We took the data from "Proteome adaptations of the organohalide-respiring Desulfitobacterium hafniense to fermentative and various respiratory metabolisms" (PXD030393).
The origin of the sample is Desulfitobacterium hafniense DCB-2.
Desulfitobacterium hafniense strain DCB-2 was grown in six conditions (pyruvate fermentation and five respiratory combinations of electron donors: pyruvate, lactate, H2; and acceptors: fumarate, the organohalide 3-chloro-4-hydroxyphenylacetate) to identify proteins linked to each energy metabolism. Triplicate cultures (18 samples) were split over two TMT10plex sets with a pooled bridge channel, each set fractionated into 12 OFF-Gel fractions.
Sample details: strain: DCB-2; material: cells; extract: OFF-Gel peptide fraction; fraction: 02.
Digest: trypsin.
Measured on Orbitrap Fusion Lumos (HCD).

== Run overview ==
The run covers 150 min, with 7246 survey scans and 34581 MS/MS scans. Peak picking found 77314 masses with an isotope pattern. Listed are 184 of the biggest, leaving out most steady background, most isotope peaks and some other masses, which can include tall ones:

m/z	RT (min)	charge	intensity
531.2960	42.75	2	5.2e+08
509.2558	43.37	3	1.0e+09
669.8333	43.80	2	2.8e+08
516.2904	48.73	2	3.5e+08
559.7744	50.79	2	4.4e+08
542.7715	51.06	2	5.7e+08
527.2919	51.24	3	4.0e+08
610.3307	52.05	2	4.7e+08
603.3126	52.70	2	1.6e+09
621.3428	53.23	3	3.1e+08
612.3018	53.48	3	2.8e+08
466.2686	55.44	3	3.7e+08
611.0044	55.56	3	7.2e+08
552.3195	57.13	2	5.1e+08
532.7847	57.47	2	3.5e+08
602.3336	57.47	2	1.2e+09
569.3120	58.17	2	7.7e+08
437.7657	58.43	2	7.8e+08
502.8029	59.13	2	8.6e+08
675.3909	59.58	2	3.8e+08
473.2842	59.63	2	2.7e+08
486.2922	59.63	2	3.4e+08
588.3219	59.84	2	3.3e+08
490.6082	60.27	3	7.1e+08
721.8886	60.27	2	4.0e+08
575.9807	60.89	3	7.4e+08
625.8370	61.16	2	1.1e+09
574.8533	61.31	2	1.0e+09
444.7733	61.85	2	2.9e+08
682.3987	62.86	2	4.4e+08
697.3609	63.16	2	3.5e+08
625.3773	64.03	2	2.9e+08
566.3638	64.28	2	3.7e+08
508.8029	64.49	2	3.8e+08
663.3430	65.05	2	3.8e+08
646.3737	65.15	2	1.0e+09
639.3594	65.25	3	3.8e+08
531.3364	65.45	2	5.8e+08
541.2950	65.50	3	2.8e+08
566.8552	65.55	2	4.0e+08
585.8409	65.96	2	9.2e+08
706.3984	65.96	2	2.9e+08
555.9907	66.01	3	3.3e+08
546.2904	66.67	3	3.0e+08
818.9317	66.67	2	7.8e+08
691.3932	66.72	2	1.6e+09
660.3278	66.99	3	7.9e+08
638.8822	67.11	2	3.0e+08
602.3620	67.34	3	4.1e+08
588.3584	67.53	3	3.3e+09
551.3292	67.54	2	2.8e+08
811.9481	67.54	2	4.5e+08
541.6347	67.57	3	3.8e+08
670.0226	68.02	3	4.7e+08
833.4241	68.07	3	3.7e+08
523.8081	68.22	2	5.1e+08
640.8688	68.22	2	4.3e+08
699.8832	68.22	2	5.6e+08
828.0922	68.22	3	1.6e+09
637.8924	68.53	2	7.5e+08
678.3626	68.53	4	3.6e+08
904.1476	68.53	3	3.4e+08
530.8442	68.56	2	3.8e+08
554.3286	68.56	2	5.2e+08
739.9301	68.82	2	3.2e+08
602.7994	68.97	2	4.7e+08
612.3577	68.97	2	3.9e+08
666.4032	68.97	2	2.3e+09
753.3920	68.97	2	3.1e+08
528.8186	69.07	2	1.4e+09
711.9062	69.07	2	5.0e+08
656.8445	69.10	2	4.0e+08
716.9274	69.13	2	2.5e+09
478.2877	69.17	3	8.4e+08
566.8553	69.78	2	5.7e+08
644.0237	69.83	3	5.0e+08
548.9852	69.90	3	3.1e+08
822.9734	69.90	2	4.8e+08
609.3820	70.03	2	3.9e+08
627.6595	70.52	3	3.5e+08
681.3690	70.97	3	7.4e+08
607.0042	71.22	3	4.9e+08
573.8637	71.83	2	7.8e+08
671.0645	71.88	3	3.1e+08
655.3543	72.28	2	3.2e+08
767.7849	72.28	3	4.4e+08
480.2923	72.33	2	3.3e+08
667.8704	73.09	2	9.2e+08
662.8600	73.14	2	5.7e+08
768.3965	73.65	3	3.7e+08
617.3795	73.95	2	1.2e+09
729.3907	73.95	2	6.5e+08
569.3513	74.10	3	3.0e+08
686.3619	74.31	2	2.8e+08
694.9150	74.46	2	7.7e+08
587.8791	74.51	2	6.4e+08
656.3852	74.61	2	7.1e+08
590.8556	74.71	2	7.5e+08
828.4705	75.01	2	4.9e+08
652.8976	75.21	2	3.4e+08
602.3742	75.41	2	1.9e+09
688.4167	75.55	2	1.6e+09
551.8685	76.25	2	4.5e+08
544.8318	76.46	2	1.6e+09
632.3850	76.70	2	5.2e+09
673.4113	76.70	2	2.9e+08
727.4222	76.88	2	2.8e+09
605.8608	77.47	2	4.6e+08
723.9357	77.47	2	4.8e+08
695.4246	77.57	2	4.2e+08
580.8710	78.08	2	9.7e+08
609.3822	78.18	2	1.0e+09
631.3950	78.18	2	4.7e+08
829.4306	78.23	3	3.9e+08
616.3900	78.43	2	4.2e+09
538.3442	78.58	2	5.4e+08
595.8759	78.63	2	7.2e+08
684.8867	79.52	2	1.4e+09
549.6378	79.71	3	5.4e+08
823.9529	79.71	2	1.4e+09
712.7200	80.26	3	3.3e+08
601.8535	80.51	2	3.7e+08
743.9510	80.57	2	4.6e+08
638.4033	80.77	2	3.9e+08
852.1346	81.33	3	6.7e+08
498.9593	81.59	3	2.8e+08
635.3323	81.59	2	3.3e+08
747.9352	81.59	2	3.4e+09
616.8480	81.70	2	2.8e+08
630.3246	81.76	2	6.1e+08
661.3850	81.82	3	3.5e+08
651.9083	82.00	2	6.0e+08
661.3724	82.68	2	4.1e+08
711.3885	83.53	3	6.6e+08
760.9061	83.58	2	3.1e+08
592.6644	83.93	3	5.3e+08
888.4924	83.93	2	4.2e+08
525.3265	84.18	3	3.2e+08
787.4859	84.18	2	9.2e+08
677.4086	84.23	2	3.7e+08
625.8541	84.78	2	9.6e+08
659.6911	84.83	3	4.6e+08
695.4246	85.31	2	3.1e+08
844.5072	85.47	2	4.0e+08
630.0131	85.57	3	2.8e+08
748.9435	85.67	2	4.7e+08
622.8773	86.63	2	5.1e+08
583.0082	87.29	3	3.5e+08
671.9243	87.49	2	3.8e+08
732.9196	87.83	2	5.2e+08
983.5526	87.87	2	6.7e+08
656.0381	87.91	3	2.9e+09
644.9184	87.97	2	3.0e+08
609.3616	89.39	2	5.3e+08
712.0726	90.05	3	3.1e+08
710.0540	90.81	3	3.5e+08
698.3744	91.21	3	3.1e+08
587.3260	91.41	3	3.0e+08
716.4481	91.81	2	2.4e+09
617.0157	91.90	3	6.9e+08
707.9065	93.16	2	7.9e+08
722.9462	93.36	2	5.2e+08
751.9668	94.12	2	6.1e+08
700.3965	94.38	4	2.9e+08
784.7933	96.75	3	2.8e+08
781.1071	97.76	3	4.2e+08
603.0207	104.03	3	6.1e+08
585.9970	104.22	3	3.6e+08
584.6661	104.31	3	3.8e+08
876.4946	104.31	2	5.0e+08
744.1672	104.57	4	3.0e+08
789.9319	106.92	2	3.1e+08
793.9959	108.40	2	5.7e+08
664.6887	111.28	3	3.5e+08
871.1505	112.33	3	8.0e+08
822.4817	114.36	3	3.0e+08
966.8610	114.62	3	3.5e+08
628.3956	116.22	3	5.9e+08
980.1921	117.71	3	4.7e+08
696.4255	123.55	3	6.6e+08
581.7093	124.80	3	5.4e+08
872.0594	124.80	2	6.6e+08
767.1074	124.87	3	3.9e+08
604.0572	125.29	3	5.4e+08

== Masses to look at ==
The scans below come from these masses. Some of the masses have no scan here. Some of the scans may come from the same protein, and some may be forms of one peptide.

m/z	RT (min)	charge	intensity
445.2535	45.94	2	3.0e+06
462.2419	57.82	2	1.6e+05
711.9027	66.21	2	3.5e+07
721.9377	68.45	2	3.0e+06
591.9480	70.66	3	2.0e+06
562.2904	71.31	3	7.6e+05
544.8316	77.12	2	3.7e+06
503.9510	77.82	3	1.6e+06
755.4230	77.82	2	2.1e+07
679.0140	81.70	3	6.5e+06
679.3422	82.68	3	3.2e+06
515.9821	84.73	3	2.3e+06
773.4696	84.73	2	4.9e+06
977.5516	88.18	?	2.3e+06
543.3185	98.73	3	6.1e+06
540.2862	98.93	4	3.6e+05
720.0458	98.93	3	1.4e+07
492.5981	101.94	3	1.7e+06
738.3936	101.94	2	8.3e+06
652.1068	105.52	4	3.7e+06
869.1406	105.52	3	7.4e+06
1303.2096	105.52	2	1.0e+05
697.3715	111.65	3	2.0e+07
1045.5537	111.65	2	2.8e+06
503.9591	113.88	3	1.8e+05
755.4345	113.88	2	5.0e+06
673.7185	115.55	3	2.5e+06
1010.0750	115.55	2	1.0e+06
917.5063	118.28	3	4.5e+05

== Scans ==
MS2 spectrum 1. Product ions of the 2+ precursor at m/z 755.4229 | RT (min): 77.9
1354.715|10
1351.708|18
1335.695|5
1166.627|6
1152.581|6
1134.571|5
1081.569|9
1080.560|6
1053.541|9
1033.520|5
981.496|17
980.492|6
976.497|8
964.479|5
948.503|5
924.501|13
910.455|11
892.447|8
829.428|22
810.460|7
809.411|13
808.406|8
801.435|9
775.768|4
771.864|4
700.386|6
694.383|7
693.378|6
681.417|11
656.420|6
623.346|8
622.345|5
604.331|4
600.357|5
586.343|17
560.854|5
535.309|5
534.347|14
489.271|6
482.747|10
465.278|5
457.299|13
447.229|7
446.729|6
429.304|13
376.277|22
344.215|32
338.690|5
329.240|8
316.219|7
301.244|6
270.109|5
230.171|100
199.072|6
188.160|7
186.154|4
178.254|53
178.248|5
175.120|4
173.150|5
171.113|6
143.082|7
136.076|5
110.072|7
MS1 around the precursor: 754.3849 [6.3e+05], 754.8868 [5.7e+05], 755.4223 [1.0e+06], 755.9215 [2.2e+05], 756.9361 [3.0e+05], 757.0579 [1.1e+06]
Rank 1: [TMT6plex]-NLENEFGTK[TMT6plex] [99%]
Source protein: Transcriptional regulator, LysR family (Dhaf_1148, B8G0Z2)
Fragment assignments:
mz,ion
376.277,y1
534.347,y3
681.417,y4
810.460,y5
924.501,y6
1053.541,y7
1166.627,y8
344.215,b1
457.299,b2
586.343,b3
700.386,b4
829.428,b5
976.497,b6
1033.520,b7
1134.571,b8
316.219,a1
429.304,a2
801.435,a5
948.503,a6
230.171,whole tag

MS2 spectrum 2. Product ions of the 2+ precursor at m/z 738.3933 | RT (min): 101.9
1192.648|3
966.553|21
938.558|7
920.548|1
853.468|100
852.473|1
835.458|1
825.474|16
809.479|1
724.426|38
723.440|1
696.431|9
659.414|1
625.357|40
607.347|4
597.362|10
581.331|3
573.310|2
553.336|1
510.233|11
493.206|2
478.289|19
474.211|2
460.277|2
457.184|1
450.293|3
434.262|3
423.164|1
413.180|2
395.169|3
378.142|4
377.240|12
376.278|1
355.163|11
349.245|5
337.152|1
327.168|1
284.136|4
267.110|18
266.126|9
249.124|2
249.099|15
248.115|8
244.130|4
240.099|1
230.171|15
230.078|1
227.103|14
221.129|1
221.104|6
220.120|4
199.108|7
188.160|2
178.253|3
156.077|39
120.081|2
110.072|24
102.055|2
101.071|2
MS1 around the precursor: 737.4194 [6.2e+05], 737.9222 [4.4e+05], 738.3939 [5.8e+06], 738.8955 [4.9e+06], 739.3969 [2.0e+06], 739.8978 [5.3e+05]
Rank 1: [TMT6plex]-FTFVEIPEQH [99%]
Source protein: ATP-dependent RNA helicase CshA (Dhaf_3118, B8G080)
Fragment assignments:
mz,ion
156.077,y1
284.136,y2
413.180,y3
510.233,y4
377.240,b1
478.289,b2
625.357,b3
724.426,b4
853.468,b5
966.553,b6
1192.648,b8
266.126,y2-H2O
267.110,y2-NH3
395.169,y3-H2O
493.206,y4-NH3
460.277,b2-H2O
607.347,b3-H2O
835.458,b5-H2O
349.245,a1
450.293,a2
597.362,a3
696.431,a4
825.474,a5
938.558,a6
199.108,internal-PE-CO
221.129,internal-TF-CO
227.103,internal-PE
249.124,internal-TF
337.152,internal-PEQ-H2O
355.163,internal-PEQ
101.071,immonium Q
102.055,immonium E
110.072,immonium H
120.081,immonium F
230.171,whole tag

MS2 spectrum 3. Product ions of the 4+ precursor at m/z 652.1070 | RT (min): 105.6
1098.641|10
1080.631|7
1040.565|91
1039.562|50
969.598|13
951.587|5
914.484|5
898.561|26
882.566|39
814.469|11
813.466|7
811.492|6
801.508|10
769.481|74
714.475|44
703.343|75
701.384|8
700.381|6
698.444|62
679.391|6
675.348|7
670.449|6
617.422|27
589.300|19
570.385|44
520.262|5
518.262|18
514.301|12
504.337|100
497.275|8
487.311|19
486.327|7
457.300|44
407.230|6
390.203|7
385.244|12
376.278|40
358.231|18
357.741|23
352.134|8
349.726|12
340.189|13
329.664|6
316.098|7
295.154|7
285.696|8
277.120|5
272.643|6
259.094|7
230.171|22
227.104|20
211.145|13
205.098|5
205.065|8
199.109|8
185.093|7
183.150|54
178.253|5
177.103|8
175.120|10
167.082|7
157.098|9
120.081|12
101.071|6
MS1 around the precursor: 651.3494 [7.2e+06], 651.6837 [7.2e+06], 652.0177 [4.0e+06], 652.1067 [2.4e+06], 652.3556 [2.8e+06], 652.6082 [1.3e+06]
Rank 1: [TMT6plex]-QVLQALSEM[Oxidation]GFEEPSPIQK[TMT6plex] [99%]
Source protein: ATP-dependent RNA helicase CshA (Dhaf_3118, B8G080)
Fragment assignments:
mz,ion
376.278,y1
504.337,y2
617.422,y3
714.475,y4
357.741,y4^2+
801.508,y5
898.561,y6
514.301,y7^2+
358.231,b1
457.300,b2
570.385,b3
698.444,b4
769.481,b5
882.566,b6
969.598,b7
1098.641,b8
486.327,y2-H2O
487.311,y2-NH3
951.587,b7-H2O
1080.631,b8-H2O
670.449,a4
157.098,internal-PS-CO
167.082,internal-PS-H2O
177.103,internal-GF-CO
183.150,internal-PI-CO
185.093,internal-PS
199.109,internal-EP-CO
205.065,internal-M[Oxidation]G
205.098,internal-GF
211.145,internal-PI
227.104,internal-EP
259.094,internal-EE
277.120,internal-FE
352.134,internal-M[Oxidation]GF
101.071,immonium Q
120.081,immonium F
230.171,whole tag

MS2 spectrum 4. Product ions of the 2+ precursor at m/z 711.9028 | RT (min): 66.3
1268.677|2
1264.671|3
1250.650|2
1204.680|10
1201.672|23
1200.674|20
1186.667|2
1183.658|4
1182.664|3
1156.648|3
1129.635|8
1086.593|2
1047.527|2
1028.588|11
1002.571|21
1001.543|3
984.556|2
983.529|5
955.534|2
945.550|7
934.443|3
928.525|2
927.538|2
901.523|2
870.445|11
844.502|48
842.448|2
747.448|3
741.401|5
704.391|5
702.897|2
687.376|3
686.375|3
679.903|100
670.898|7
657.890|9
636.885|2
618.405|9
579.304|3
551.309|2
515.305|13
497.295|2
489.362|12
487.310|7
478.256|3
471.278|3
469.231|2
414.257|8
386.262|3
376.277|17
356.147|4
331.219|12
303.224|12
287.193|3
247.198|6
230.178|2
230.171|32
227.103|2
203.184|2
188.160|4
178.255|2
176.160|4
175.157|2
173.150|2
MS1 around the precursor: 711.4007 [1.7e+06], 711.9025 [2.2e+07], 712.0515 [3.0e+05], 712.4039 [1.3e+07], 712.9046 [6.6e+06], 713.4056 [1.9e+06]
Rank 1: [TMT6plex]-TM[Oxidation]TPEELK[TMT6plex] [99%]
Source protein: Queuine tRNA-ribosyltransferase (tgt, B8FQV2)
Fragment assignments:
mz,ion
376.277,y1
489.362,y2
618.405,y3
747.448,y4
844.502,y5
945.550,y6
331.219,b1
478.256,b2
579.304,b3
934.443,b6
1047.527,b7
927.538,y6-H2O
928.525,y6-NH3
1028.588,y7-CH4SO
414.257,b2-CH4SO
515.305,b3-CH4SO
741.401,b5-CH4SO
870.445,b6-CH4SO
983.529,b7-CH4SO
303.224,a1
551.309,a3
679.903,parent-CH4SO^2+
702.897,parent-H2O^2+
356.147,internal-PEE
469.231,internal-PEEL
230.171,whole tag

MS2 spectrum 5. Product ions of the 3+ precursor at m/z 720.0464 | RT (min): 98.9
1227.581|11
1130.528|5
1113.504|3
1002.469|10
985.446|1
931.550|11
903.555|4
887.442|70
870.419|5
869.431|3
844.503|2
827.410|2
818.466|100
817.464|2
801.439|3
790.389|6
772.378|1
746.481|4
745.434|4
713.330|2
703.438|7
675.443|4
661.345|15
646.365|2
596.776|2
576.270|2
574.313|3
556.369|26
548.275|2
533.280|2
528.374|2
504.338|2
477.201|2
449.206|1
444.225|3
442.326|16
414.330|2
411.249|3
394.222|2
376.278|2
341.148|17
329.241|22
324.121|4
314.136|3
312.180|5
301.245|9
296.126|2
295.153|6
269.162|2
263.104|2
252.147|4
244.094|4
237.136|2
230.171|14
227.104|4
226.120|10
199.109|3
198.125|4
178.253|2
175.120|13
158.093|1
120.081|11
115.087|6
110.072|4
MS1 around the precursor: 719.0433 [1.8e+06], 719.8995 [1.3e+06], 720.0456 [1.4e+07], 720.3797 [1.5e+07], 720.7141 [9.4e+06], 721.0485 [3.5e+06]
Rank 1: [TMT6plex]-VINFDIPQDPESYVHR [99%]
Source protein: ATP-dependent RNA helicase CshA (Dhaf_3118, B8G080)
Fragment assignments:
mz,ion
175.120,y1
312.180,y2
411.249,y3
574.313,y4
661.345,y5
790.389,y6
887.442,y7
444.225,y7^2+
1002.469,y8
1130.528,y9
1227.581,y10
329.241,b1
442.326,b2
556.369,b3
703.438,b4
818.466,b5
931.550,b6
158.093,y1-NH3
295.153,y2-NH3
394.222,y3-NH3
772.378,y6-H2O
869.431,y7-H2O
870.419,y7-NH3
985.446,y8-NH3
1113.504,y9-NH3
801.439,b5-NH3
301.245,a1
414.330,a2
528.374,a3
675.443,a4
903.555,a6
198.125,internal-PQ-CO
199.109,internal-PE-CO
226.120,internal-PQ
227.104,internal-PE
237.136,internal-VH
244.094,internal-QD
263.104,internal-FD
296.126,internal-PES-H2O
314.136,internal-PES
341.148,internal-PQD
477.201,internal-PESY
576.270,internal-PESYV
713.330,internal-PESYVH
110.072,immonium H
120.081,immonium F
230.171,whole tag

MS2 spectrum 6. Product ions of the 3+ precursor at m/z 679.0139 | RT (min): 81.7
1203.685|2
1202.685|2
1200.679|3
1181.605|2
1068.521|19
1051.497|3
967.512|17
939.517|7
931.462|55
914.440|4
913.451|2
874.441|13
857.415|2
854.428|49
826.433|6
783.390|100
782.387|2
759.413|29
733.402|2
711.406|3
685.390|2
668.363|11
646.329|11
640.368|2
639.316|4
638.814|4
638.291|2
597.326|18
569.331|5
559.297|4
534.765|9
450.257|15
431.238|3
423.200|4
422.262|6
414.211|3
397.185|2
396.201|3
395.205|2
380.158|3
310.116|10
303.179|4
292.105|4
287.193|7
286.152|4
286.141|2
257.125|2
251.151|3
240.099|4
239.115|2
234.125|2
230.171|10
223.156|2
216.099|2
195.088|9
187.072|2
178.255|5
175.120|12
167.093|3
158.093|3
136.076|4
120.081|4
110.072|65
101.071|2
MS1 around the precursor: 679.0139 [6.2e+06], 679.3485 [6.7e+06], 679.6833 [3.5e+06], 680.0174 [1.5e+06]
Rank 1: [TMT6plex]-GYFADALHGDLSQQQR [99%]
Source protein: ATP-dependent RNA helicase CshA (Dhaf_3118, B8G080)
Fragment assignments:
mz,ion
175.120,y1
303.179,y2
431.238,y3
559.297,y4
646.329,y5
759.413,y6
874.441,y7
931.462,y8
1068.521,y9
534.765,y9^2+
1181.605,y10
287.193,b1
450.257,b2
597.326,b3
668.363,b4
783.390,b5
854.428,b6
967.512,b7
638.814,b10^2+
158.093,y1-NH3
286.152,y2-NH3
414.211,y3-NH3
857.415,y7-NH3
913.451,y8-H2O
914.440,y8-NH3
1051.497,y9-NH3
422.262,a2
569.331,a3
640.368,a4
826.433,a6
939.517,a7
167.093,internal-HG-CO
187.072,internal-AD
195.088,internal-HG
216.099,internal-SQ
223.156,internal-LH-CO
251.151,internal-LH
257.125,internal-QQ
286.141,internal-GDL
310.116,internal-HGD
423.200,internal-LHGD
101.071,immonium Q
110.072,immonium H
120.081,immonium F
136.076,immonium Y
230.171,whole tag
639.316,b10^2+ iso1

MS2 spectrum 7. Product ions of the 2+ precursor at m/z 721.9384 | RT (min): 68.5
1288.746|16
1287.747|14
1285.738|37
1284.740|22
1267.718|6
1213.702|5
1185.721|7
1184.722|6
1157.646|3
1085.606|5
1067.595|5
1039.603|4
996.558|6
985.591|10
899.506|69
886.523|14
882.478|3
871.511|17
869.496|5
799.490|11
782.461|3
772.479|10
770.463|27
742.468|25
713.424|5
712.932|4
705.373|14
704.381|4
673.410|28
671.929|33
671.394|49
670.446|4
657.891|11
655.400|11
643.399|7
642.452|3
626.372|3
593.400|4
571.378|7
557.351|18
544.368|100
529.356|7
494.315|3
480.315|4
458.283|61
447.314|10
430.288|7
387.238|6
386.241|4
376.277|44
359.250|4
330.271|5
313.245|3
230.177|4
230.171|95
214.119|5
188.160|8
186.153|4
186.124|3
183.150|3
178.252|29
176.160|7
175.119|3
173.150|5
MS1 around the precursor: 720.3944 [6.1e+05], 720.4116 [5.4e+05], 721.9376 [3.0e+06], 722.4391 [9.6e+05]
Rank 1: [TMT6plex]-K[Succinyl]VNVEPAK[TMT6plex] [90%]
Source protein: ATP-dependent RNA helicase CshA (Dhaf_3118, B8G080)
Fragment assignments:
mz,ion
376.277,y1
447.314,y2
544.368,y3
673.410,y4
772.479,y5
886.523,y6
985.591,y7
458.283,b1
557.351,b2
671.394,b3
770.463,b4
899.506,b5
996.558,b6
1067.595,b7
359.250,y1-NH3
655.400,y4-H2O
869.496,y6-NH3
882.478,b5-NH3
430.288,a1
529.356,a2
643.399,a3
742.468,a4
871.511,a5
1039.603,a7
712.932,parent-H2O^2+
713.424,parent-NH3^2+
186.124,internal-VN-CO
214.119,internal-VN
230.171,whole tag

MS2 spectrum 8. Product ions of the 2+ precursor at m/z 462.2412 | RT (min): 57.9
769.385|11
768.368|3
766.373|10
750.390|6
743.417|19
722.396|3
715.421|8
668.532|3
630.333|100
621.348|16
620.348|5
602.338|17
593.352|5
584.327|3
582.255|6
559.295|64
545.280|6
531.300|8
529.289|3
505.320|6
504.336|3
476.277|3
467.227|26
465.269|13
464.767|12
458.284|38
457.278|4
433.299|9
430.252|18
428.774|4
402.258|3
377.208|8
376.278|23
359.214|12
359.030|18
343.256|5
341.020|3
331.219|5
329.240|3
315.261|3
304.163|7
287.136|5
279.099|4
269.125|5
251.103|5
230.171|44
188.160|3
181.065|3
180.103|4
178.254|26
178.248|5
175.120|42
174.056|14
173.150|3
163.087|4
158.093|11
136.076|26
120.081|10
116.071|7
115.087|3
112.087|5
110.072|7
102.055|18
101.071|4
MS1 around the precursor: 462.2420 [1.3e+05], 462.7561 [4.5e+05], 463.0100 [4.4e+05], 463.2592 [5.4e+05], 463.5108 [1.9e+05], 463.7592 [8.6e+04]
Rank 1: not identified

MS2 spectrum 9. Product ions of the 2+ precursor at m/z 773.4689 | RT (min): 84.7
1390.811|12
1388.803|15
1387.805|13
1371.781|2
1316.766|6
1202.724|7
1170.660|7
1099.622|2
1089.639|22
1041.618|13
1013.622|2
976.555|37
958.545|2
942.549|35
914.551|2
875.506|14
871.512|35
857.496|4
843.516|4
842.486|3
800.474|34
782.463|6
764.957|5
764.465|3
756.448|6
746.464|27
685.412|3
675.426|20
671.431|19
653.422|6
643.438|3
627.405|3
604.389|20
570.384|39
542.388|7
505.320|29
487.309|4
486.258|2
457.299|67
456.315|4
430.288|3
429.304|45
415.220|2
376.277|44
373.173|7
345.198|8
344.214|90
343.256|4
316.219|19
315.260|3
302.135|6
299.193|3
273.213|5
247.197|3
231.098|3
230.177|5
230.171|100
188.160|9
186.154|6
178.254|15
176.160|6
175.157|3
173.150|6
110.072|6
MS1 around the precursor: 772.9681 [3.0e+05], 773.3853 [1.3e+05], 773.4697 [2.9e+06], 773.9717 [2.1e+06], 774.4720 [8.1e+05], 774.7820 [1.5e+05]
Rank 1: [TMT6plex]-NIITEAAVEK[TMT6plex] [99%]
Source protein: Serine-type D-Ala-D-Ala carboxypeptidase (Dhaf_2745, B8FWF9)
Fragment assignments:
mz,ion
376.277,y1
505.320,y2
604.389,y3
675.426,y4
746.464,y5
875.506,y6
976.555,y7
1089.639,y8
1202.724,y9
344.214,b1
457.299,b2
570.384,b3
671.431,b4
800.474,b5
871.512,b6
942.549,b7
1041.618,b8
1170.660,b9
487.309,y2-H2O
857.496,y6-H2O
958.545,y7-H2O
653.422,b4-H2O
782.463,b5-H2O
316.219,a1
429.304,a2
542.388,a3
643.438,a4
843.516,a6
914.551,a7
1013.622,a8
764.465,parent-H2O^2+
764.957,parent-NH3^2+
231.098,internal-TE
302.135,internal-TEA
373.173,internal-TEAA
415.220,internal-ITEA
230.171,whole tag

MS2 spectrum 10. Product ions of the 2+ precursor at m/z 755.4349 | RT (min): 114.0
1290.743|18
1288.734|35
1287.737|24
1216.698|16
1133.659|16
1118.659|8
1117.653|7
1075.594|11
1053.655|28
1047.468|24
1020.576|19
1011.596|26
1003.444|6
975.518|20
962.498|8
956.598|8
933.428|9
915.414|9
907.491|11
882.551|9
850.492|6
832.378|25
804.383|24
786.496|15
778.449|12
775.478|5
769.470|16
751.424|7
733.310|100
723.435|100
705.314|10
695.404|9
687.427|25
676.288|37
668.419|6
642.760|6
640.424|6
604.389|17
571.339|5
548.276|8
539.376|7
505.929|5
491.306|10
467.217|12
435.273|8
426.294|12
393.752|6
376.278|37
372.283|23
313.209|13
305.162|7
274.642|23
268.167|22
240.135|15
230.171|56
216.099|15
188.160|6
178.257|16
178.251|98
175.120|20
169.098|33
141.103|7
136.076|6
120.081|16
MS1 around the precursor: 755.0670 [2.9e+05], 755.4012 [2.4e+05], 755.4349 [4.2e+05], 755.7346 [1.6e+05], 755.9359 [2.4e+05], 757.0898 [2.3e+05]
Rank 1: [TMT6plex]-M[Oxidation]IIETLEIFR [90%]
Source protein: Transcriptional regulator, LysR family (Dhaf_1148, B8G0Z2)
Fragment assignments:
mz,ion
175.120,y1
435.273,y3
778.449,y6
907.491,y7
1020.576,y8
1133.659,y9
1075.594,b7
305.162,y2-NH3
426.294,b2-CH4SO
539.376,b3-CH4SO
668.419,b4-CH4SO
769.470,b5-CH4SO
882.551,b6-CH4SO
1011.596,b7-CH4SO
723.435,parent-CH4SO^2+
120.081,immonium F
230.171,whole tag

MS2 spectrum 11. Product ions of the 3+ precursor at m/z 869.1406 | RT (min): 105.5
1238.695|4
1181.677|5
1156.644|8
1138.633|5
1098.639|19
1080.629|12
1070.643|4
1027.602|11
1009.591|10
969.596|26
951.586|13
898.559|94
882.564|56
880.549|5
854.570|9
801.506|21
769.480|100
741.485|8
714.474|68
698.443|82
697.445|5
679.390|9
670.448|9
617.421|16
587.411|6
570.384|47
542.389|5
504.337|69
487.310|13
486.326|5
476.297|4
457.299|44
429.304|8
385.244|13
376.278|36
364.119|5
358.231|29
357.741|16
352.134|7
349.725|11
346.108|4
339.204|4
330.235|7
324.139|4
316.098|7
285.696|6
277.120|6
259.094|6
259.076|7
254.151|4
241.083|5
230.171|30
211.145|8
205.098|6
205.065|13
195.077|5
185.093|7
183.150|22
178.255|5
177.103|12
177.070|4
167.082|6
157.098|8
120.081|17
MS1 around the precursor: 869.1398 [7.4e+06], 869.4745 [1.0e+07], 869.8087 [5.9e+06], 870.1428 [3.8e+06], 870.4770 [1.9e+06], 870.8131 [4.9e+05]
The same neutral mass as scan 3, in a different charge state and at about the same time. The peaks in common include that scan's b8, y1, y2, y3, y4, y4^2+, y5 and y6.
Rank 1: [TMT6plex]-QVLQALSEM[Oxidation]GFEEPSPIQK[TMT6plex] [99%]
Source protein: ATP-dependent RNA helicase CshA (Dhaf_3118, B8G080)
Fragment assignments:
mz,ion
376.278,y1
504.337,y2
617.421,y3
714.474,y4
357.741,y4^2+
801.506,y5
898.559,y6
1027.602,y7
1156.644,y8
358.231,b1
457.299,b2
570.384,b3
698.443,b4
769.480,b5
882.564,b6
969.596,b7
1098.639,b8
486.326,y2-H2O
487.310,y2-NH3
697.445,y4-NH3
880.549,y6-H2O
1009.591,y7-H2O
1138.633,y8-H2O
951.586,b7-H2O
1080.629,b8-H2O
1181.677,b9-CH4SO
1238.695,b10-CH4SO
330.235,a1
429.304,a2
542.389,a3
670.448,a4
741.485,a5
854.570,a6
1070.643,a8
157.098,internal-PS-CO
167.082,internal-PS-H2O
177.070,internal-M[Oxidation]G-CO
177.103,internal-GF-CO
183.150,internal-PI-CO
185.093,internal-PS
205.065,internal-M[Oxidation]G
205.098,internal-GF
211.145,internal-PI
241.083,internal-EE-H2O
259.094,internal-EE
277.120,internal-FE
339.204,internal-PIQ
346.108,internal-SEM[Oxidation]-H2O
352.134,internal-M[Oxidation]GF
364.119,internal-SEM[Oxidation]
120.081,immonium F
230.171,whole tag

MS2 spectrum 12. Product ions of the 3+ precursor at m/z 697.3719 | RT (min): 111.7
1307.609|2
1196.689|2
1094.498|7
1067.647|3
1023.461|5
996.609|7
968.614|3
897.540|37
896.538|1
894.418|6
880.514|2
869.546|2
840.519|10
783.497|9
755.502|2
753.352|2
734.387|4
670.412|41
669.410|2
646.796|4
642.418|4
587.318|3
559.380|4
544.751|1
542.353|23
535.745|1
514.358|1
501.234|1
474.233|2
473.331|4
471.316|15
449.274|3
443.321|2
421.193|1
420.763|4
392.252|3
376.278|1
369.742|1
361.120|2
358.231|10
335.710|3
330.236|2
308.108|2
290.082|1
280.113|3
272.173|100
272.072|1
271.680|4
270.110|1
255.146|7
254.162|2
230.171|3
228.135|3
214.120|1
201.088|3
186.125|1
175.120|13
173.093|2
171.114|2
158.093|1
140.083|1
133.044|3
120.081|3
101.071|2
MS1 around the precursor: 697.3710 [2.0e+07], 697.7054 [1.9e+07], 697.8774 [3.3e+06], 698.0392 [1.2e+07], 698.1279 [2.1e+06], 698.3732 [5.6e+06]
Rank 1: [TMT6plex]-QLAQLGGVAEC[Carbamidomethyl]FLSDPR [99%]
Source protein: Precorrin-8X methylmutase CbiC/CobH (Dhaf_1303, B8G241)
Fragment assignments:
mz,ion
175.120,y1
272.173,y2
474.233,y4
587.318,y5
734.387,y6
894.418,y7
1023.461,y8
1094.498,y9
1307.609,y12
358.231,b1
471.316,b2
542.353,b3
670.412,b4
783.497,b5
840.519,b6
897.540,b7
996.609,b8
1067.647,b9
1196.689,b10
158.093,y1-NH3
254.162,y2-H2O
255.146,y2-NH3
880.514,b7-NH3
330.236,a1
443.321,a2
514.358,a3
642.418,a4
755.502,a5
869.546,a7
968.614,a8
171.114,internal-LG
173.093,internal-AE-CO
201.088,internal-AE
214.120,internal-GGV
228.135,internal-LGG
272.072,internal-EC[Carbamidomethyl]-H2O
280.113,internal-C[Carbamidomethyl]F-CO
290.082,internal-EC[Carbamidomethyl]
308.108,internal-C[Carbamidomethyl]F
361.120,internal-AEC[Carbamidomethyl]
421.193,internal-C[Carbamidomethyl]FL
101.071,immonium Q
120.081,immonium F
133.044,immonium C(cam)
230.171,whole tag

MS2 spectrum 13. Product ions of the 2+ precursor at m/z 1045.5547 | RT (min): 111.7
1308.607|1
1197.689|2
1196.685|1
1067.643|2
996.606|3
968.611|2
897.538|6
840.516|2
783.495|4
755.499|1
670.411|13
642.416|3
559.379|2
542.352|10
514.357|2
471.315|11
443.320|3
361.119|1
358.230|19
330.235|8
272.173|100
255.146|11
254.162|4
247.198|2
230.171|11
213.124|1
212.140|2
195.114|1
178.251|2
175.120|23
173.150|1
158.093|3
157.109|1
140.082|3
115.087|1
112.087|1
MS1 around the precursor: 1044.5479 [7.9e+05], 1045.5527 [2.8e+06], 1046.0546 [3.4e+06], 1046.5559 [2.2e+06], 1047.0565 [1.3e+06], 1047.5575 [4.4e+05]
The same neutral mass as scan 12, in a different charge state and at about the same time. Recurring here: scan 12's b5, b6, b7, b8, b9, b10, y1 and y2.
Rank 1: [TMT6plex]-QLAQLGGVAEC[Carbamidomethyl]FLSDPR [99%]
Source protein: Precorrin-8X methylmutase CbiC/CobH (Dhaf_1303, B8G241)
Fragment assignments:
mz,ion
175.120,y1
272.173,y2
358.230,b1
471.315,b2
542.352,b3
670.411,b4
783.495,b5
840.516,b6
897.538,b7
996.606,b8
1067.643,b9
1196.685,b10
157.109,y1-H2O
158.093,y1-NH3
254.162,y2-H2O
255.146,y2-NH3
330.235,a1
443.320,a2
514.357,a3
642.416,a4
755.499,a5
968.611,a8
361.119,internal-AEC[Carbamidomethyl]
112.087,immonium R-NH3
230.171,whole tag
1197.689,b10 iso1

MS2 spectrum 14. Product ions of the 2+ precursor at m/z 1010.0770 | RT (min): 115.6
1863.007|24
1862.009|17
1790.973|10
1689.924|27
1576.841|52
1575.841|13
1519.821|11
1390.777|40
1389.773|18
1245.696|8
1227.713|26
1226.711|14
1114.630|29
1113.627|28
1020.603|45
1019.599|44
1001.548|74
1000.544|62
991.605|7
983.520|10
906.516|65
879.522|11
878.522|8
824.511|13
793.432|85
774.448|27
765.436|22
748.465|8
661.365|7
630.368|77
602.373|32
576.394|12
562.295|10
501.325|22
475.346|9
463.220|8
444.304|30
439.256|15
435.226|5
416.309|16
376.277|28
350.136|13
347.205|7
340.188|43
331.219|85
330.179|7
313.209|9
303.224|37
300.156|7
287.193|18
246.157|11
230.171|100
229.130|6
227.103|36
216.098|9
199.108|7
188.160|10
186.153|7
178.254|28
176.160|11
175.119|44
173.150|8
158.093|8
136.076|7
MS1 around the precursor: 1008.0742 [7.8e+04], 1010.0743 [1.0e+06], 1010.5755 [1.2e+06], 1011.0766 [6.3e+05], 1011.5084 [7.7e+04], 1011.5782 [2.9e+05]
Rank 1: [TMT6plex]-TIGEYILPELVSQTAR [99%]
Source protein: Transcriptional regulator, LysR family (Dhaf_1148, B8G0Z2)
Fragment assignments:
mz,ion
175.119,y1
246.157,y2
347.205,y3
562.295,y5
661.365,y6
774.448,y7
1000.544,y9
1113.627,y10
1226.711,y11
1389.773,y12
1575.841,y14
331.219,b1
444.304,b2
501.325,b3
630.368,b4
793.432,b5
906.516,b6
1019.599,b7
1245.696,b9
158.093,y1-NH3
229.130,y2-NH3
330.179,y3-NH3
983.520,y9-NH3
303.224,a1
416.309,a2
602.373,a4
765.436,a5
878.522,a6
991.605,a7
199.108,internal-PE-CO
216.098,internal-SQ
227.103,internal-PE
300.156,internal-IGE
340.188,internal-LPE
350.136,internal-GEY
439.256,internal-PELV
463.220,internal-IGEY
136.076,immonium Y
230.171,whole tag
1001.548,y9 iso1
1020.603,b7 iso1
1114.630,y10 iso1

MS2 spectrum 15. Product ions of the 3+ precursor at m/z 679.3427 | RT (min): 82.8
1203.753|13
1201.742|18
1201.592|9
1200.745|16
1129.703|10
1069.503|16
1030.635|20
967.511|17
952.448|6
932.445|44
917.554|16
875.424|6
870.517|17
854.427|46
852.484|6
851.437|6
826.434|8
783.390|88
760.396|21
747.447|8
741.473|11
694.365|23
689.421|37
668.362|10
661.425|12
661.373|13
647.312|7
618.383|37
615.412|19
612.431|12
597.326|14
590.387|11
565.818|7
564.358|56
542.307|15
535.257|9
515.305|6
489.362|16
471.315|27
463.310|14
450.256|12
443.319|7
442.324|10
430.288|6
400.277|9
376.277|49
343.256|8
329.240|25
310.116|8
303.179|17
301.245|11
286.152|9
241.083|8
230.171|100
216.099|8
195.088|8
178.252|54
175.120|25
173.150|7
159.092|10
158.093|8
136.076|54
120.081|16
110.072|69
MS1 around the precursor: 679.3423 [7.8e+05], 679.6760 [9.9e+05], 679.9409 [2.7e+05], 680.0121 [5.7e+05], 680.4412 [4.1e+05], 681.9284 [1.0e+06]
Compared with scan 6, the neutral mass is about 0.99 Da heavier. Recurring here: scan 6's b2, b3, b4, b5, b6, b7, y1 and y2. Moved by the same mass: that scan's y5 to 647.312, y6 to 760.396, y7 to 875.424, y8 to 932.445, y9 to 1069.503.
Rank 1: [TMT6plex]-GYFADALHGDLSQQ[Deamidated]QR [65%] or [TMT6plex]-GYFADALHGDLSQ[Deamidated]QQR [30%]
The peaks do not settle the modification site.
Source protein: ATP-dependent RNA helicase CshA (Dhaf_3118, B8G080)
Fragment assignments for the first candidate:
mz,ion
175.120,y1
303.179,y2
647.312,y5
760.396,y6
875.424,y7
932.445,y8
1069.503,y9
535.257,y9^2+
450.256,b2
597.326,b3
668.362,b4
783.390,b5
854.427,b6
967.511,b7
158.093,y1-NH3
286.152,y2-NH3
826.434,a6
310.116,internal-HGD
110.072,immonium H
120.081,immonium F
136.076,immonium Y
230.171,whole tag

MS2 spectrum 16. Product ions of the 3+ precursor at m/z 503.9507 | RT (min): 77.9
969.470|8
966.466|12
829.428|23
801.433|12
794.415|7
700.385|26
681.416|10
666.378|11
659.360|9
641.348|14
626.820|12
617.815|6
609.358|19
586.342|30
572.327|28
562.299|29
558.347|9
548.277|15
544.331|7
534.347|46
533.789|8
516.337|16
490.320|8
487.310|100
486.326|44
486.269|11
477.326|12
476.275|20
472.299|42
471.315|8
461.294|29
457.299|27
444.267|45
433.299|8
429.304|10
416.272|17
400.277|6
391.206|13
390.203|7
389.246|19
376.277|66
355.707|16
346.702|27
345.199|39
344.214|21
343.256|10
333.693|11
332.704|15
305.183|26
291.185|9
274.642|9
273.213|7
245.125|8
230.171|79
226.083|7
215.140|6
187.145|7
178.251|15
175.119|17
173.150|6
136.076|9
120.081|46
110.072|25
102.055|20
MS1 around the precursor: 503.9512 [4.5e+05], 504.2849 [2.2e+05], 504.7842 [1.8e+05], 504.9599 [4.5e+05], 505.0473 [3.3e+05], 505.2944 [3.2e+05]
Same neutral mass as scan 1, at another charge and at about the same time. Shared peaks include that scan's b1, b2, b3, b4, b5, y1, y3 and y4.
Rank 1: [TMT6plex]-NLENEFGTK[TMT6plex] [99%]
Source protein: Transcriptional regulator, LysR family (Dhaf_1148, B8G0Z2)
Fragment assignments:
mz,ion
376.277,y1
477.326,y2
534.347,y3
681.416,y4
344.214,b1
457.299,b2
586.342,b3
700.385,b4
829.428,b5
516.337,y3-H2O
429.304,a2
558.347,a3
801.433,a5
102.055,immonium E
120.081,immonium F
230.171,whole tag

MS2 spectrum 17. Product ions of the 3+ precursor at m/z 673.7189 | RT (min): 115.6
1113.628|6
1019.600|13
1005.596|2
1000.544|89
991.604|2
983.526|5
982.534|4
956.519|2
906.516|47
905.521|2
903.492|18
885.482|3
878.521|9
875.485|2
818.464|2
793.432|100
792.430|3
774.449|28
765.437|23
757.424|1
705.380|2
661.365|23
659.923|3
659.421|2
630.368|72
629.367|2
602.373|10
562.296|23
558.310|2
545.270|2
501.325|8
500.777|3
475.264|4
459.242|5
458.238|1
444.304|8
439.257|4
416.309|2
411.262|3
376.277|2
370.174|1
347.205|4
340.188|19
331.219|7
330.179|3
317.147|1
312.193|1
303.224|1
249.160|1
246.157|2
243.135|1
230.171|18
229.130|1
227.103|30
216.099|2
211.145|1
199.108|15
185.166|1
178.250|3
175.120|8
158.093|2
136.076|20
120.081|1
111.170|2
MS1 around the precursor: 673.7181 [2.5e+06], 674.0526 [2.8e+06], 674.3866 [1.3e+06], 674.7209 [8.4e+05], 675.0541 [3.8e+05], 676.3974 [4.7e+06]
The same neutral mass as scan 14, at another charge and at about the same time. Shared peaks include scan 14's y1, y2, y3, y5, y6, y7, y9 and y10.
Rank 1: [TMT6plex]-TIGEYILPELVSQTAR [99%]
Source protein: Transcriptional regulator, LysR family (Dhaf_1148, B8G0Z2)
Fragment assignments:
mz,ion
175.120,y1
246.157,y2
347.205,y3
475.264,y4
562.296,y5
661.365,y6
774.449,y7
903.492,y8
1000.544,y9
500.777,y9^2+
1113.628,y10
331.219,b1
444.304,b2
501.325,b3
630.368,b4
793.432,b5
906.516,b6
1019.600,b7
158.093,y1-NH3
229.130,y2-NH3
330.179,y3-NH3
458.238,y4-NH3
545.270,y5-NH3
757.424,y7-NH3
885.482,y8-H2O
982.534,y9-H2O
983.526,y9-NH3
303.224,a1
416.309,a2
602.373,a4
765.437,a5
878.521,a6
991.604,a7
199.108,internal-PE-CO
211.145,internal-LP
216.099,internal-SQ
227.103,internal-PE
243.135,internal-EL
317.147,internal-SQT
340.188,internal-LPE
439.257,internal-PELV
136.076,immonium Y
230.171,whole tag

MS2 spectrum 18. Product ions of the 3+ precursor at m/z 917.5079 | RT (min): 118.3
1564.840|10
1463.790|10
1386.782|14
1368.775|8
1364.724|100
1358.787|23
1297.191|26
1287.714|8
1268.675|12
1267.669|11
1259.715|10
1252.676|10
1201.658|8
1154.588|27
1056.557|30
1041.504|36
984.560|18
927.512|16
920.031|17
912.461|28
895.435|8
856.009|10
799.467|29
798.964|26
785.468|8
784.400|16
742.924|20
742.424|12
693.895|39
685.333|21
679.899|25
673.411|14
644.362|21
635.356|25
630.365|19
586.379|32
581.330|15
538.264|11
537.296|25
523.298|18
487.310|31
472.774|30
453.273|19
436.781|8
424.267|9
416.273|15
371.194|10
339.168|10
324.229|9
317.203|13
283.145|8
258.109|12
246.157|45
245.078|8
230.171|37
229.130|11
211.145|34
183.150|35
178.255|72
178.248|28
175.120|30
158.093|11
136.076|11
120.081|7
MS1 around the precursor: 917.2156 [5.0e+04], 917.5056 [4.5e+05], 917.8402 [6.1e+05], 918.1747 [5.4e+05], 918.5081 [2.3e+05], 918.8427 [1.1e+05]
Rank 1: [TMT6plex]-SVAVSRDELTVPLIEQVFYEAR [99%]
Source protein: ATP-dependent RNA helicase CshA (Dhaf_3118, B8G080)
Fragment assignments:
mz,ion
175.120,y1
246.157,y2
538.264,y4
685.333,y5
784.400,y6
912.461,y7
1041.504,y8
1154.588,y9
1267.669,y10
1364.724,y11
1463.790,y12
1564.840,y13
317.203,b1
416.273,b2
487.310,b3
586.379,b4
673.411,b5
472.774,b7^2+
537.296,b8^2+
1287.714,b10
644.362,b10^2+
1386.782,b11
693.895,b11^2+
742.424,b12^2+
798.964,b13^2+
920.031,b15^2+
158.093,y1-NH3
229.130,y2-NH3
895.435,y7-NH3
927.512,b7-NH3
1056.557,b8-NH3
635.356,b10-H2O^2+
1368.775,b11-H2O
1259.715,a10
1358.787,a11
183.150,internal-PL-CO
211.145,internal-PL
245.078,internal-DE
258.109,internal-EQ
324.229,internal-PLI
371.194,internal-IEQ
453.273,internal-PLIE
581.330,internal-PLIEQ
120.081,immonium F
136.076,immonium Y
230.171,whole tag
742.924,b12^2+ iso1
799.467,b13^2+ iso1
1268.675,y10 iso1

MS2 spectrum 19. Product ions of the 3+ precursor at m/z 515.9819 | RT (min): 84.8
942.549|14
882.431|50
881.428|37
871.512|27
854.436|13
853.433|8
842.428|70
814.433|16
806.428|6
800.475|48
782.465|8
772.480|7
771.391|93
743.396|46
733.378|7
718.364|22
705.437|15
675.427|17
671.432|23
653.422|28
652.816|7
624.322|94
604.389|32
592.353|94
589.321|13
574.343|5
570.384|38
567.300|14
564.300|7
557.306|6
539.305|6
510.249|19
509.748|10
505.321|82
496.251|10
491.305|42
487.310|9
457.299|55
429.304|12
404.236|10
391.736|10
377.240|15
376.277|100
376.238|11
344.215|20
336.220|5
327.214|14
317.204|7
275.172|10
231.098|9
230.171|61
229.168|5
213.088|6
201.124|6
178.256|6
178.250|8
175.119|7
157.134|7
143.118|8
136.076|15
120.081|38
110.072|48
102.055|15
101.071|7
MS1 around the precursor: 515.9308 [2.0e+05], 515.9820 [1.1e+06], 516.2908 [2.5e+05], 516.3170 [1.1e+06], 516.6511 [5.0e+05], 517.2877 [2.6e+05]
Same neutral mass as scan 9, in a different charge state and at about the same time. Shared peaks include that scan's b4, b5, b6, b7, y1, y2, y3 and y4.
Rank 1: [TMT6plex]-NIITEAAVEK[TMT6plex] [99%]
Source protein: Serine-type D-Ala-D-Ala carboxypeptidase (Dhaf_2745, B8FWF9)
Fragment assignments:
mz,ion
376.277,y1
505.321,y2
604.389,y3
675.427,y4
344.215,b1
457.299,b2
570.384,b3
671.432,b4
800.475,b5
871.512,b6
942.549,b7
487.310,y2-H2O
653.422,b4-H2O
782.465,b5-H2O
429.304,a2
772.480,a5
102.055,immonium E
230.171,whole tag

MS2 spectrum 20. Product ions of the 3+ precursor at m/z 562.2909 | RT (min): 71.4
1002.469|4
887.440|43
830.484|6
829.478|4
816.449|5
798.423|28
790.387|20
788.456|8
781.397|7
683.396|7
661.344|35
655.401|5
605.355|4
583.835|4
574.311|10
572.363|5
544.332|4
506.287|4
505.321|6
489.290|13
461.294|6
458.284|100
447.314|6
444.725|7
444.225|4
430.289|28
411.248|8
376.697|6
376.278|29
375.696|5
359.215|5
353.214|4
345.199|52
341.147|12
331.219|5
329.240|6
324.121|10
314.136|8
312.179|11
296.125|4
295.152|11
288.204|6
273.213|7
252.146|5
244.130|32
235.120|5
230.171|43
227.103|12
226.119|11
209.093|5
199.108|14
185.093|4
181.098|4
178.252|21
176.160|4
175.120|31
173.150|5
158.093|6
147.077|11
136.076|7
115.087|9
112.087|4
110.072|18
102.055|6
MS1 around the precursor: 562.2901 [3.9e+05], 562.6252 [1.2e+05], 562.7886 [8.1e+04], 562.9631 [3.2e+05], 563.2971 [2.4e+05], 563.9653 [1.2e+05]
Relative to scan 5, this peptide measures about 473.27 Da lighter. The peaks in common include that scan's y2, y3, y4, y5, y6, y7, y7^2+ and y8. Moved by the same mass: that scan's b5 to 345.199 (b1 here), b6 to 458.284 (b2 here).
Rank 1: [TMT6plex]-DIPQDPESYVHR [99%]
Source protein: ATP-dependent RNA helicase CshA (Dhaf_3118, B8G080)
Fragment assignments:
mz,ion
175.120,y1
312.179,y2
411.248,y3
574.311,y4
661.344,y5
790.387,y6
887.440,y7
444.225,y7^2+
1002.469,y8
345.199,b1
458.284,b2
683.396,b4
798.423,b5
158.093,y1-NH3
295.152,y2-NH3
781.397,b5-NH3
430.289,a2
655.401,a4
199.108,internal-PE-CO
209.093,internal-PE-H2O
226.119,internal-PQ
227.103,internal-PE
296.125,internal-PES-H2O
314.136,internal-PES
341.147,internal-PQD
102.055,immonium E
110.072,immonium H
112.087,immonium R-NH3
136.076,immonium Y
230.171,whole tag

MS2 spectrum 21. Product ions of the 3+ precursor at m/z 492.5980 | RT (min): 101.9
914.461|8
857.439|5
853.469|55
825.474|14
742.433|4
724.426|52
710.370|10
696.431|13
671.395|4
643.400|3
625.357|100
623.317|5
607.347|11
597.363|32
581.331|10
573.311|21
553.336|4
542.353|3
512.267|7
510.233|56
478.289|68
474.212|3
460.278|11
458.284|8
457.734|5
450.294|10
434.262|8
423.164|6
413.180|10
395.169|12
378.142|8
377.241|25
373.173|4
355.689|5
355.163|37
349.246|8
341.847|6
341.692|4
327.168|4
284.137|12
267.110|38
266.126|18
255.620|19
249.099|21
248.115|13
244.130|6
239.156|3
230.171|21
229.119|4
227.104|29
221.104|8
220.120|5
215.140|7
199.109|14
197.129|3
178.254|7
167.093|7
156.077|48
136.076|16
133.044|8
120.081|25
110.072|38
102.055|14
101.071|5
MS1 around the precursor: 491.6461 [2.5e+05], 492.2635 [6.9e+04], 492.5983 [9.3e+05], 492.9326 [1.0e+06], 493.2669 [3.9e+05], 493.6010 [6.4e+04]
The same neutral mass as scan 2, at another charge and at about the same time. The peaks in common include scan 2's b2, b3, b4, b5, y1, y2, y3 and y4.
Rank 1: [TMT6plex]-FTFVEIPEQH [99%]
Source protein: ATP-dependent RNA helicase CshA (Dhaf_3118, B8G080)
Fragment assignments:
mz,ion
156.077,y1
284.137,y2
413.180,y3
510.233,y4
255.620,y4^2+
623.317,y5
377.241,b1
478.289,b2
625.357,b3
724.426,b4
853.469,b5
266.126,y2-H2O
267.110,y2-NH3
395.169,y3-H2O
460.278,b2-H2O
607.347,b3-H2O
349.246,a1
450.294,a2
597.363,a3
696.431,a4
825.474,a5
199.109,internal-PE-CO
227.104,internal-PE
229.119,internal-VE
355.163,internal-PEQ
101.071,immonium Q
102.055,immonium E
110.072,immonium H
120.081,immonium F
230.171,whole tag

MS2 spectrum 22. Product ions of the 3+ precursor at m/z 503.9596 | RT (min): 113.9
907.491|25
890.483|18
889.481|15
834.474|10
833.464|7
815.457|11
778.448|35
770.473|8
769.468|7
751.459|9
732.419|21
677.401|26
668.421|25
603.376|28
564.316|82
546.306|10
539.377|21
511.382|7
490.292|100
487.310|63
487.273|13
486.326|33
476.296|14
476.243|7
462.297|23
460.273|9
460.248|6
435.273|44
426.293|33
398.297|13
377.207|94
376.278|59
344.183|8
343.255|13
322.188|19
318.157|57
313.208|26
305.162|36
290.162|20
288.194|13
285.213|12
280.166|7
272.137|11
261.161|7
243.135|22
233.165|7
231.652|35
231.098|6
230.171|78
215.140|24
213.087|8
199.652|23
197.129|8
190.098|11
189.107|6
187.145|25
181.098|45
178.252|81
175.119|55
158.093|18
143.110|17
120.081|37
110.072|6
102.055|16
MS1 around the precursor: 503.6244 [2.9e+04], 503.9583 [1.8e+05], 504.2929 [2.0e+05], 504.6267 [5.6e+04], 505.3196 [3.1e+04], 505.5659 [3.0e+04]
The same neutral mass as scan 10, in a different charge state and at about the same time. Recurring here: that scan's y1, y3, y6 and y7.
Rank 1: [TMT6plex]-M[Oxidation]IIETLEIFR [99%]
Source protein: Transcriptional regulator, LysR family (Dhaf_1148, B8G0Z2)
Fragment assignments:
mz,ion
175.119,y1
322.188,y2
435.273,y3
564.316,y4
677.401,y5
778.448,y6
907.491,y7
377.207,b1
490.292,b2
603.376,b3
732.419,b4
833.464,b5
158.093,y1-NH3
305.162,y2-NH3
546.306,y4-H2O
889.481,y7-H2O
426.293,b2-CH4SO
539.377,b3-CH4SO
668.421,b4-CH4SO
769.468,b5-CH4SO
815.457,b5-H2O
462.297,a2
187.145,internal-TL-CO
197.129,internal-TL-H2O
213.087,internal-ET-H2O
215.140,internal-TL
231.098,internal-ET
233.165,internal-IF-CO
243.135,internal-IE
261.161,internal-IF
344.183,internal-IET
102.055,immonium E
120.081,immonium F
230.171,whole tag

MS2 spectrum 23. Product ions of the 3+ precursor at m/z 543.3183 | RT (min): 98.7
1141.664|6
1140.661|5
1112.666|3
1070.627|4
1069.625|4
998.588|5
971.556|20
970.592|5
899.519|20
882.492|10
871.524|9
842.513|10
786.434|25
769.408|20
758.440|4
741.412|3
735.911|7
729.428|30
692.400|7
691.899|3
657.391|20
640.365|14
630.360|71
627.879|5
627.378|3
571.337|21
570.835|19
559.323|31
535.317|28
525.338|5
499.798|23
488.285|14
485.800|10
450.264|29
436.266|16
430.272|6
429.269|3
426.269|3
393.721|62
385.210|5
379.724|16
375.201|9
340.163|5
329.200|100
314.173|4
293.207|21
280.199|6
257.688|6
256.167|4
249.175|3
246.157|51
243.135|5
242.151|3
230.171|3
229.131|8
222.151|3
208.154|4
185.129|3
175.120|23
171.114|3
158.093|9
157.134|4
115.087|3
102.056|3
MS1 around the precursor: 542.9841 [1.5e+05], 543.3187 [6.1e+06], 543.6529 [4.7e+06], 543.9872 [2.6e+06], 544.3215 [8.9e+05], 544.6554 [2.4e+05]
Rank 1: [TMT6plex]-RGVDELVAALEAR [99%]
Source protein: ATP-dependent RNA helicase CshA (Dhaf_3118, B8G080)
Fragment assignments:
mz,ion
175.120,y1
246.157,y2
375.201,y3
488.285,y4
559.323,y5
630.360,y6
729.428,y7
842.513,y8
971.556,y9
222.151,b2^2+
657.391,b4
329.200,b4^2+
786.434,b5
393.721,b5^2+
899.519,b6
450.264,b6^2+
998.588,b7
499.798,b7^2+
1069.625,b8
535.317,b8^2+
1140.661,b9
570.835,b9^2+
627.378,b10^2+
691.899,b11^2+
158.093,y1-NH3
229.131,y2-NH3
426.269,b2-NH3
525.338,b3-NH3
640.365,b4-NH3
769.408,b5-NH3
385.210,b5-NH3^2+
882.492,b6-NH3
758.440,a5
871.524,a6
970.592,a7
1112.666,a9
157.134,internal-AL-CO
171.114,internal-VA
185.129,internal-AL
242.151,internal-VAA
243.135,internal-EL
256.167,internal-AAL
314.173,internal-ALE
102.056,immonium E
230.171,whole tag
571.337,b9^2+ iso1
627.879,b10^2+ iso1
1070.627,b8 iso1
1141.664,b9 iso1

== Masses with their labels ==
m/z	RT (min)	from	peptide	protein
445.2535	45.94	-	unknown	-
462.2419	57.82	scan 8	unknown	-
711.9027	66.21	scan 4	[TMT6plex]-TM[Oxidation]TPEELK[TMT6plex]	tgt
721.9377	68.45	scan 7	[TMT6plex]-K[Succinyl]VNVEPAK[TMT6plex]	ATP-dependent RNA helicase CshA (B8G080)
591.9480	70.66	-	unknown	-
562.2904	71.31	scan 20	[TMT6plex]-DIPQDPESYVHR	ATP-dependent RNA helicase CshA (B8G080)
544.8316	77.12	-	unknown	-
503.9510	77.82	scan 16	[TMT6plex]-NLENEFGTK[TMT6plex]	Transcriptional regulator, LysR family (B8G0Z2)
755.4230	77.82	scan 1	[TMT6plex]-NLENEFGTK[TMT6plex]	Transcriptional regulator, LysR family (B8G0Z2)
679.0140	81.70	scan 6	[TMT6plex]-GYFADALHGDLSQQQR	ATP-dependent RNA helicase CshA (B8G080)
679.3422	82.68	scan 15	[TMT6plex]-GYFADALHGDLSQQ[Deamidated]QR (site uncertain)	ATP-dependent RNA helicase CshA (B8G080)
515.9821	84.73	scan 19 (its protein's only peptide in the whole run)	[TMT6plex]-NIITEAAVEK[TMT6plex]	Serine-type D-Ala-D-Ala carboxypeptidase (B8FWF9) (rests on one peptide)
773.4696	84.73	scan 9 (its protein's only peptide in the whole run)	[TMT6plex]-NIITEAAVEK[TMT6plex]	Serine-type D-Ala-D-Ala carboxypeptidase (B8FWF9) (rests on one peptide)
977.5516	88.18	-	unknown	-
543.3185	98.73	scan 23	[TMT6plex]-RGVDELVAALEAR	ATP-dependent RNA helicase CshA (B8G080)
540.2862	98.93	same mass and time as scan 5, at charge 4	[TMT6plex]-VINFDIPQDPESYVHR	ATP-dependent RNA helicase CshA (B8G080)
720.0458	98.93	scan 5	[TMT6plex]-VINFDIPQDPESYVHR	ATP-dependent RNA helicase CshA (B8G080)
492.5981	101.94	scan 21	[TMT6plex]-FTFVEIPEQH	ATP-dependent RNA helicase CshA (B8G080)
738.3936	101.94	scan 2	[TMT6plex]-FTFVEIPEQH	ATP-dependent RNA helicase CshA (B8G080)
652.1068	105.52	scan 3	[TMT6plex]-QVLQALSEM[Oxidation]GFEEPSPIQK[TMT6plex]	ATP-dependent RNA helicase CshA (B8G080)
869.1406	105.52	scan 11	[TMT6plex]-QVLQALSEM[Oxidation]GFEEPSPIQK[TMT6plex]	ATP-dependent RNA helicase CshA (B8G080)
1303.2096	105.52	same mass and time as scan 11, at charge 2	[TMT6plex]-QVLQALSEM[Oxidation]GFEEPSPIQK[TMT6plex]	ATP-dependent RNA helicase CshA (B8G080)
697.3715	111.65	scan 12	[TMT6plex]-QLAQLGGVAEC[Carbamidomethyl]FLSDPR	Precorrin-8X methylmutase CbiC/CobH (B8G241)
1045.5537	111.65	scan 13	[TMT6plex]-QLAQLGGVAEC[Carbamidomethyl]FLSDPR	Precorrin-8X methylmutase CbiC/CobH (B8G241)
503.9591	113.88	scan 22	[TMT6plex]-M[Oxidation]IIETLEIFR	Transcriptional regulator, LysR family (B8G0Z2)
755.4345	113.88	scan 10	[TMT6plex]-M[Oxidation]IIETLEIFR	Transcriptional regulator, LysR family (B8G0Z2)
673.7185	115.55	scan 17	[TMT6plex]-TIGEYILPELVSQTAR	Transcriptional regulator, LysR family (B8G0Z2)
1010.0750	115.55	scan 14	[TMT6plex]-TIGEYILPELVSQTAR	Transcriptional regulator, LysR family (B8G0Z2)
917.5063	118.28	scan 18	[TMT6plex]-SVAVSRDELTVPLIEQVFYEAR	ATP-dependent RNA helicase CshA (B8G080)

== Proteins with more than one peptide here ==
- Scans 1, 10, 14, 16, 17 and 22: 3 peptides of Transcriptional regulator, LysR family (Dhaf_1148, B8G0Z2). These scans cover residues 1-10, 38-46 and 100-115 of its 303 residues.
- Scans 2, 3, 5, 6, 7, 11, 15, 18, 20, 21 and 23: 8 peptides of ATP-dependent RNA helicase CshA (Dhaf_3118, B8G080). These scans cover residues 17-35, 208-229, 257-285, 318-333, 495-504 and 521-528 of its 530 residues.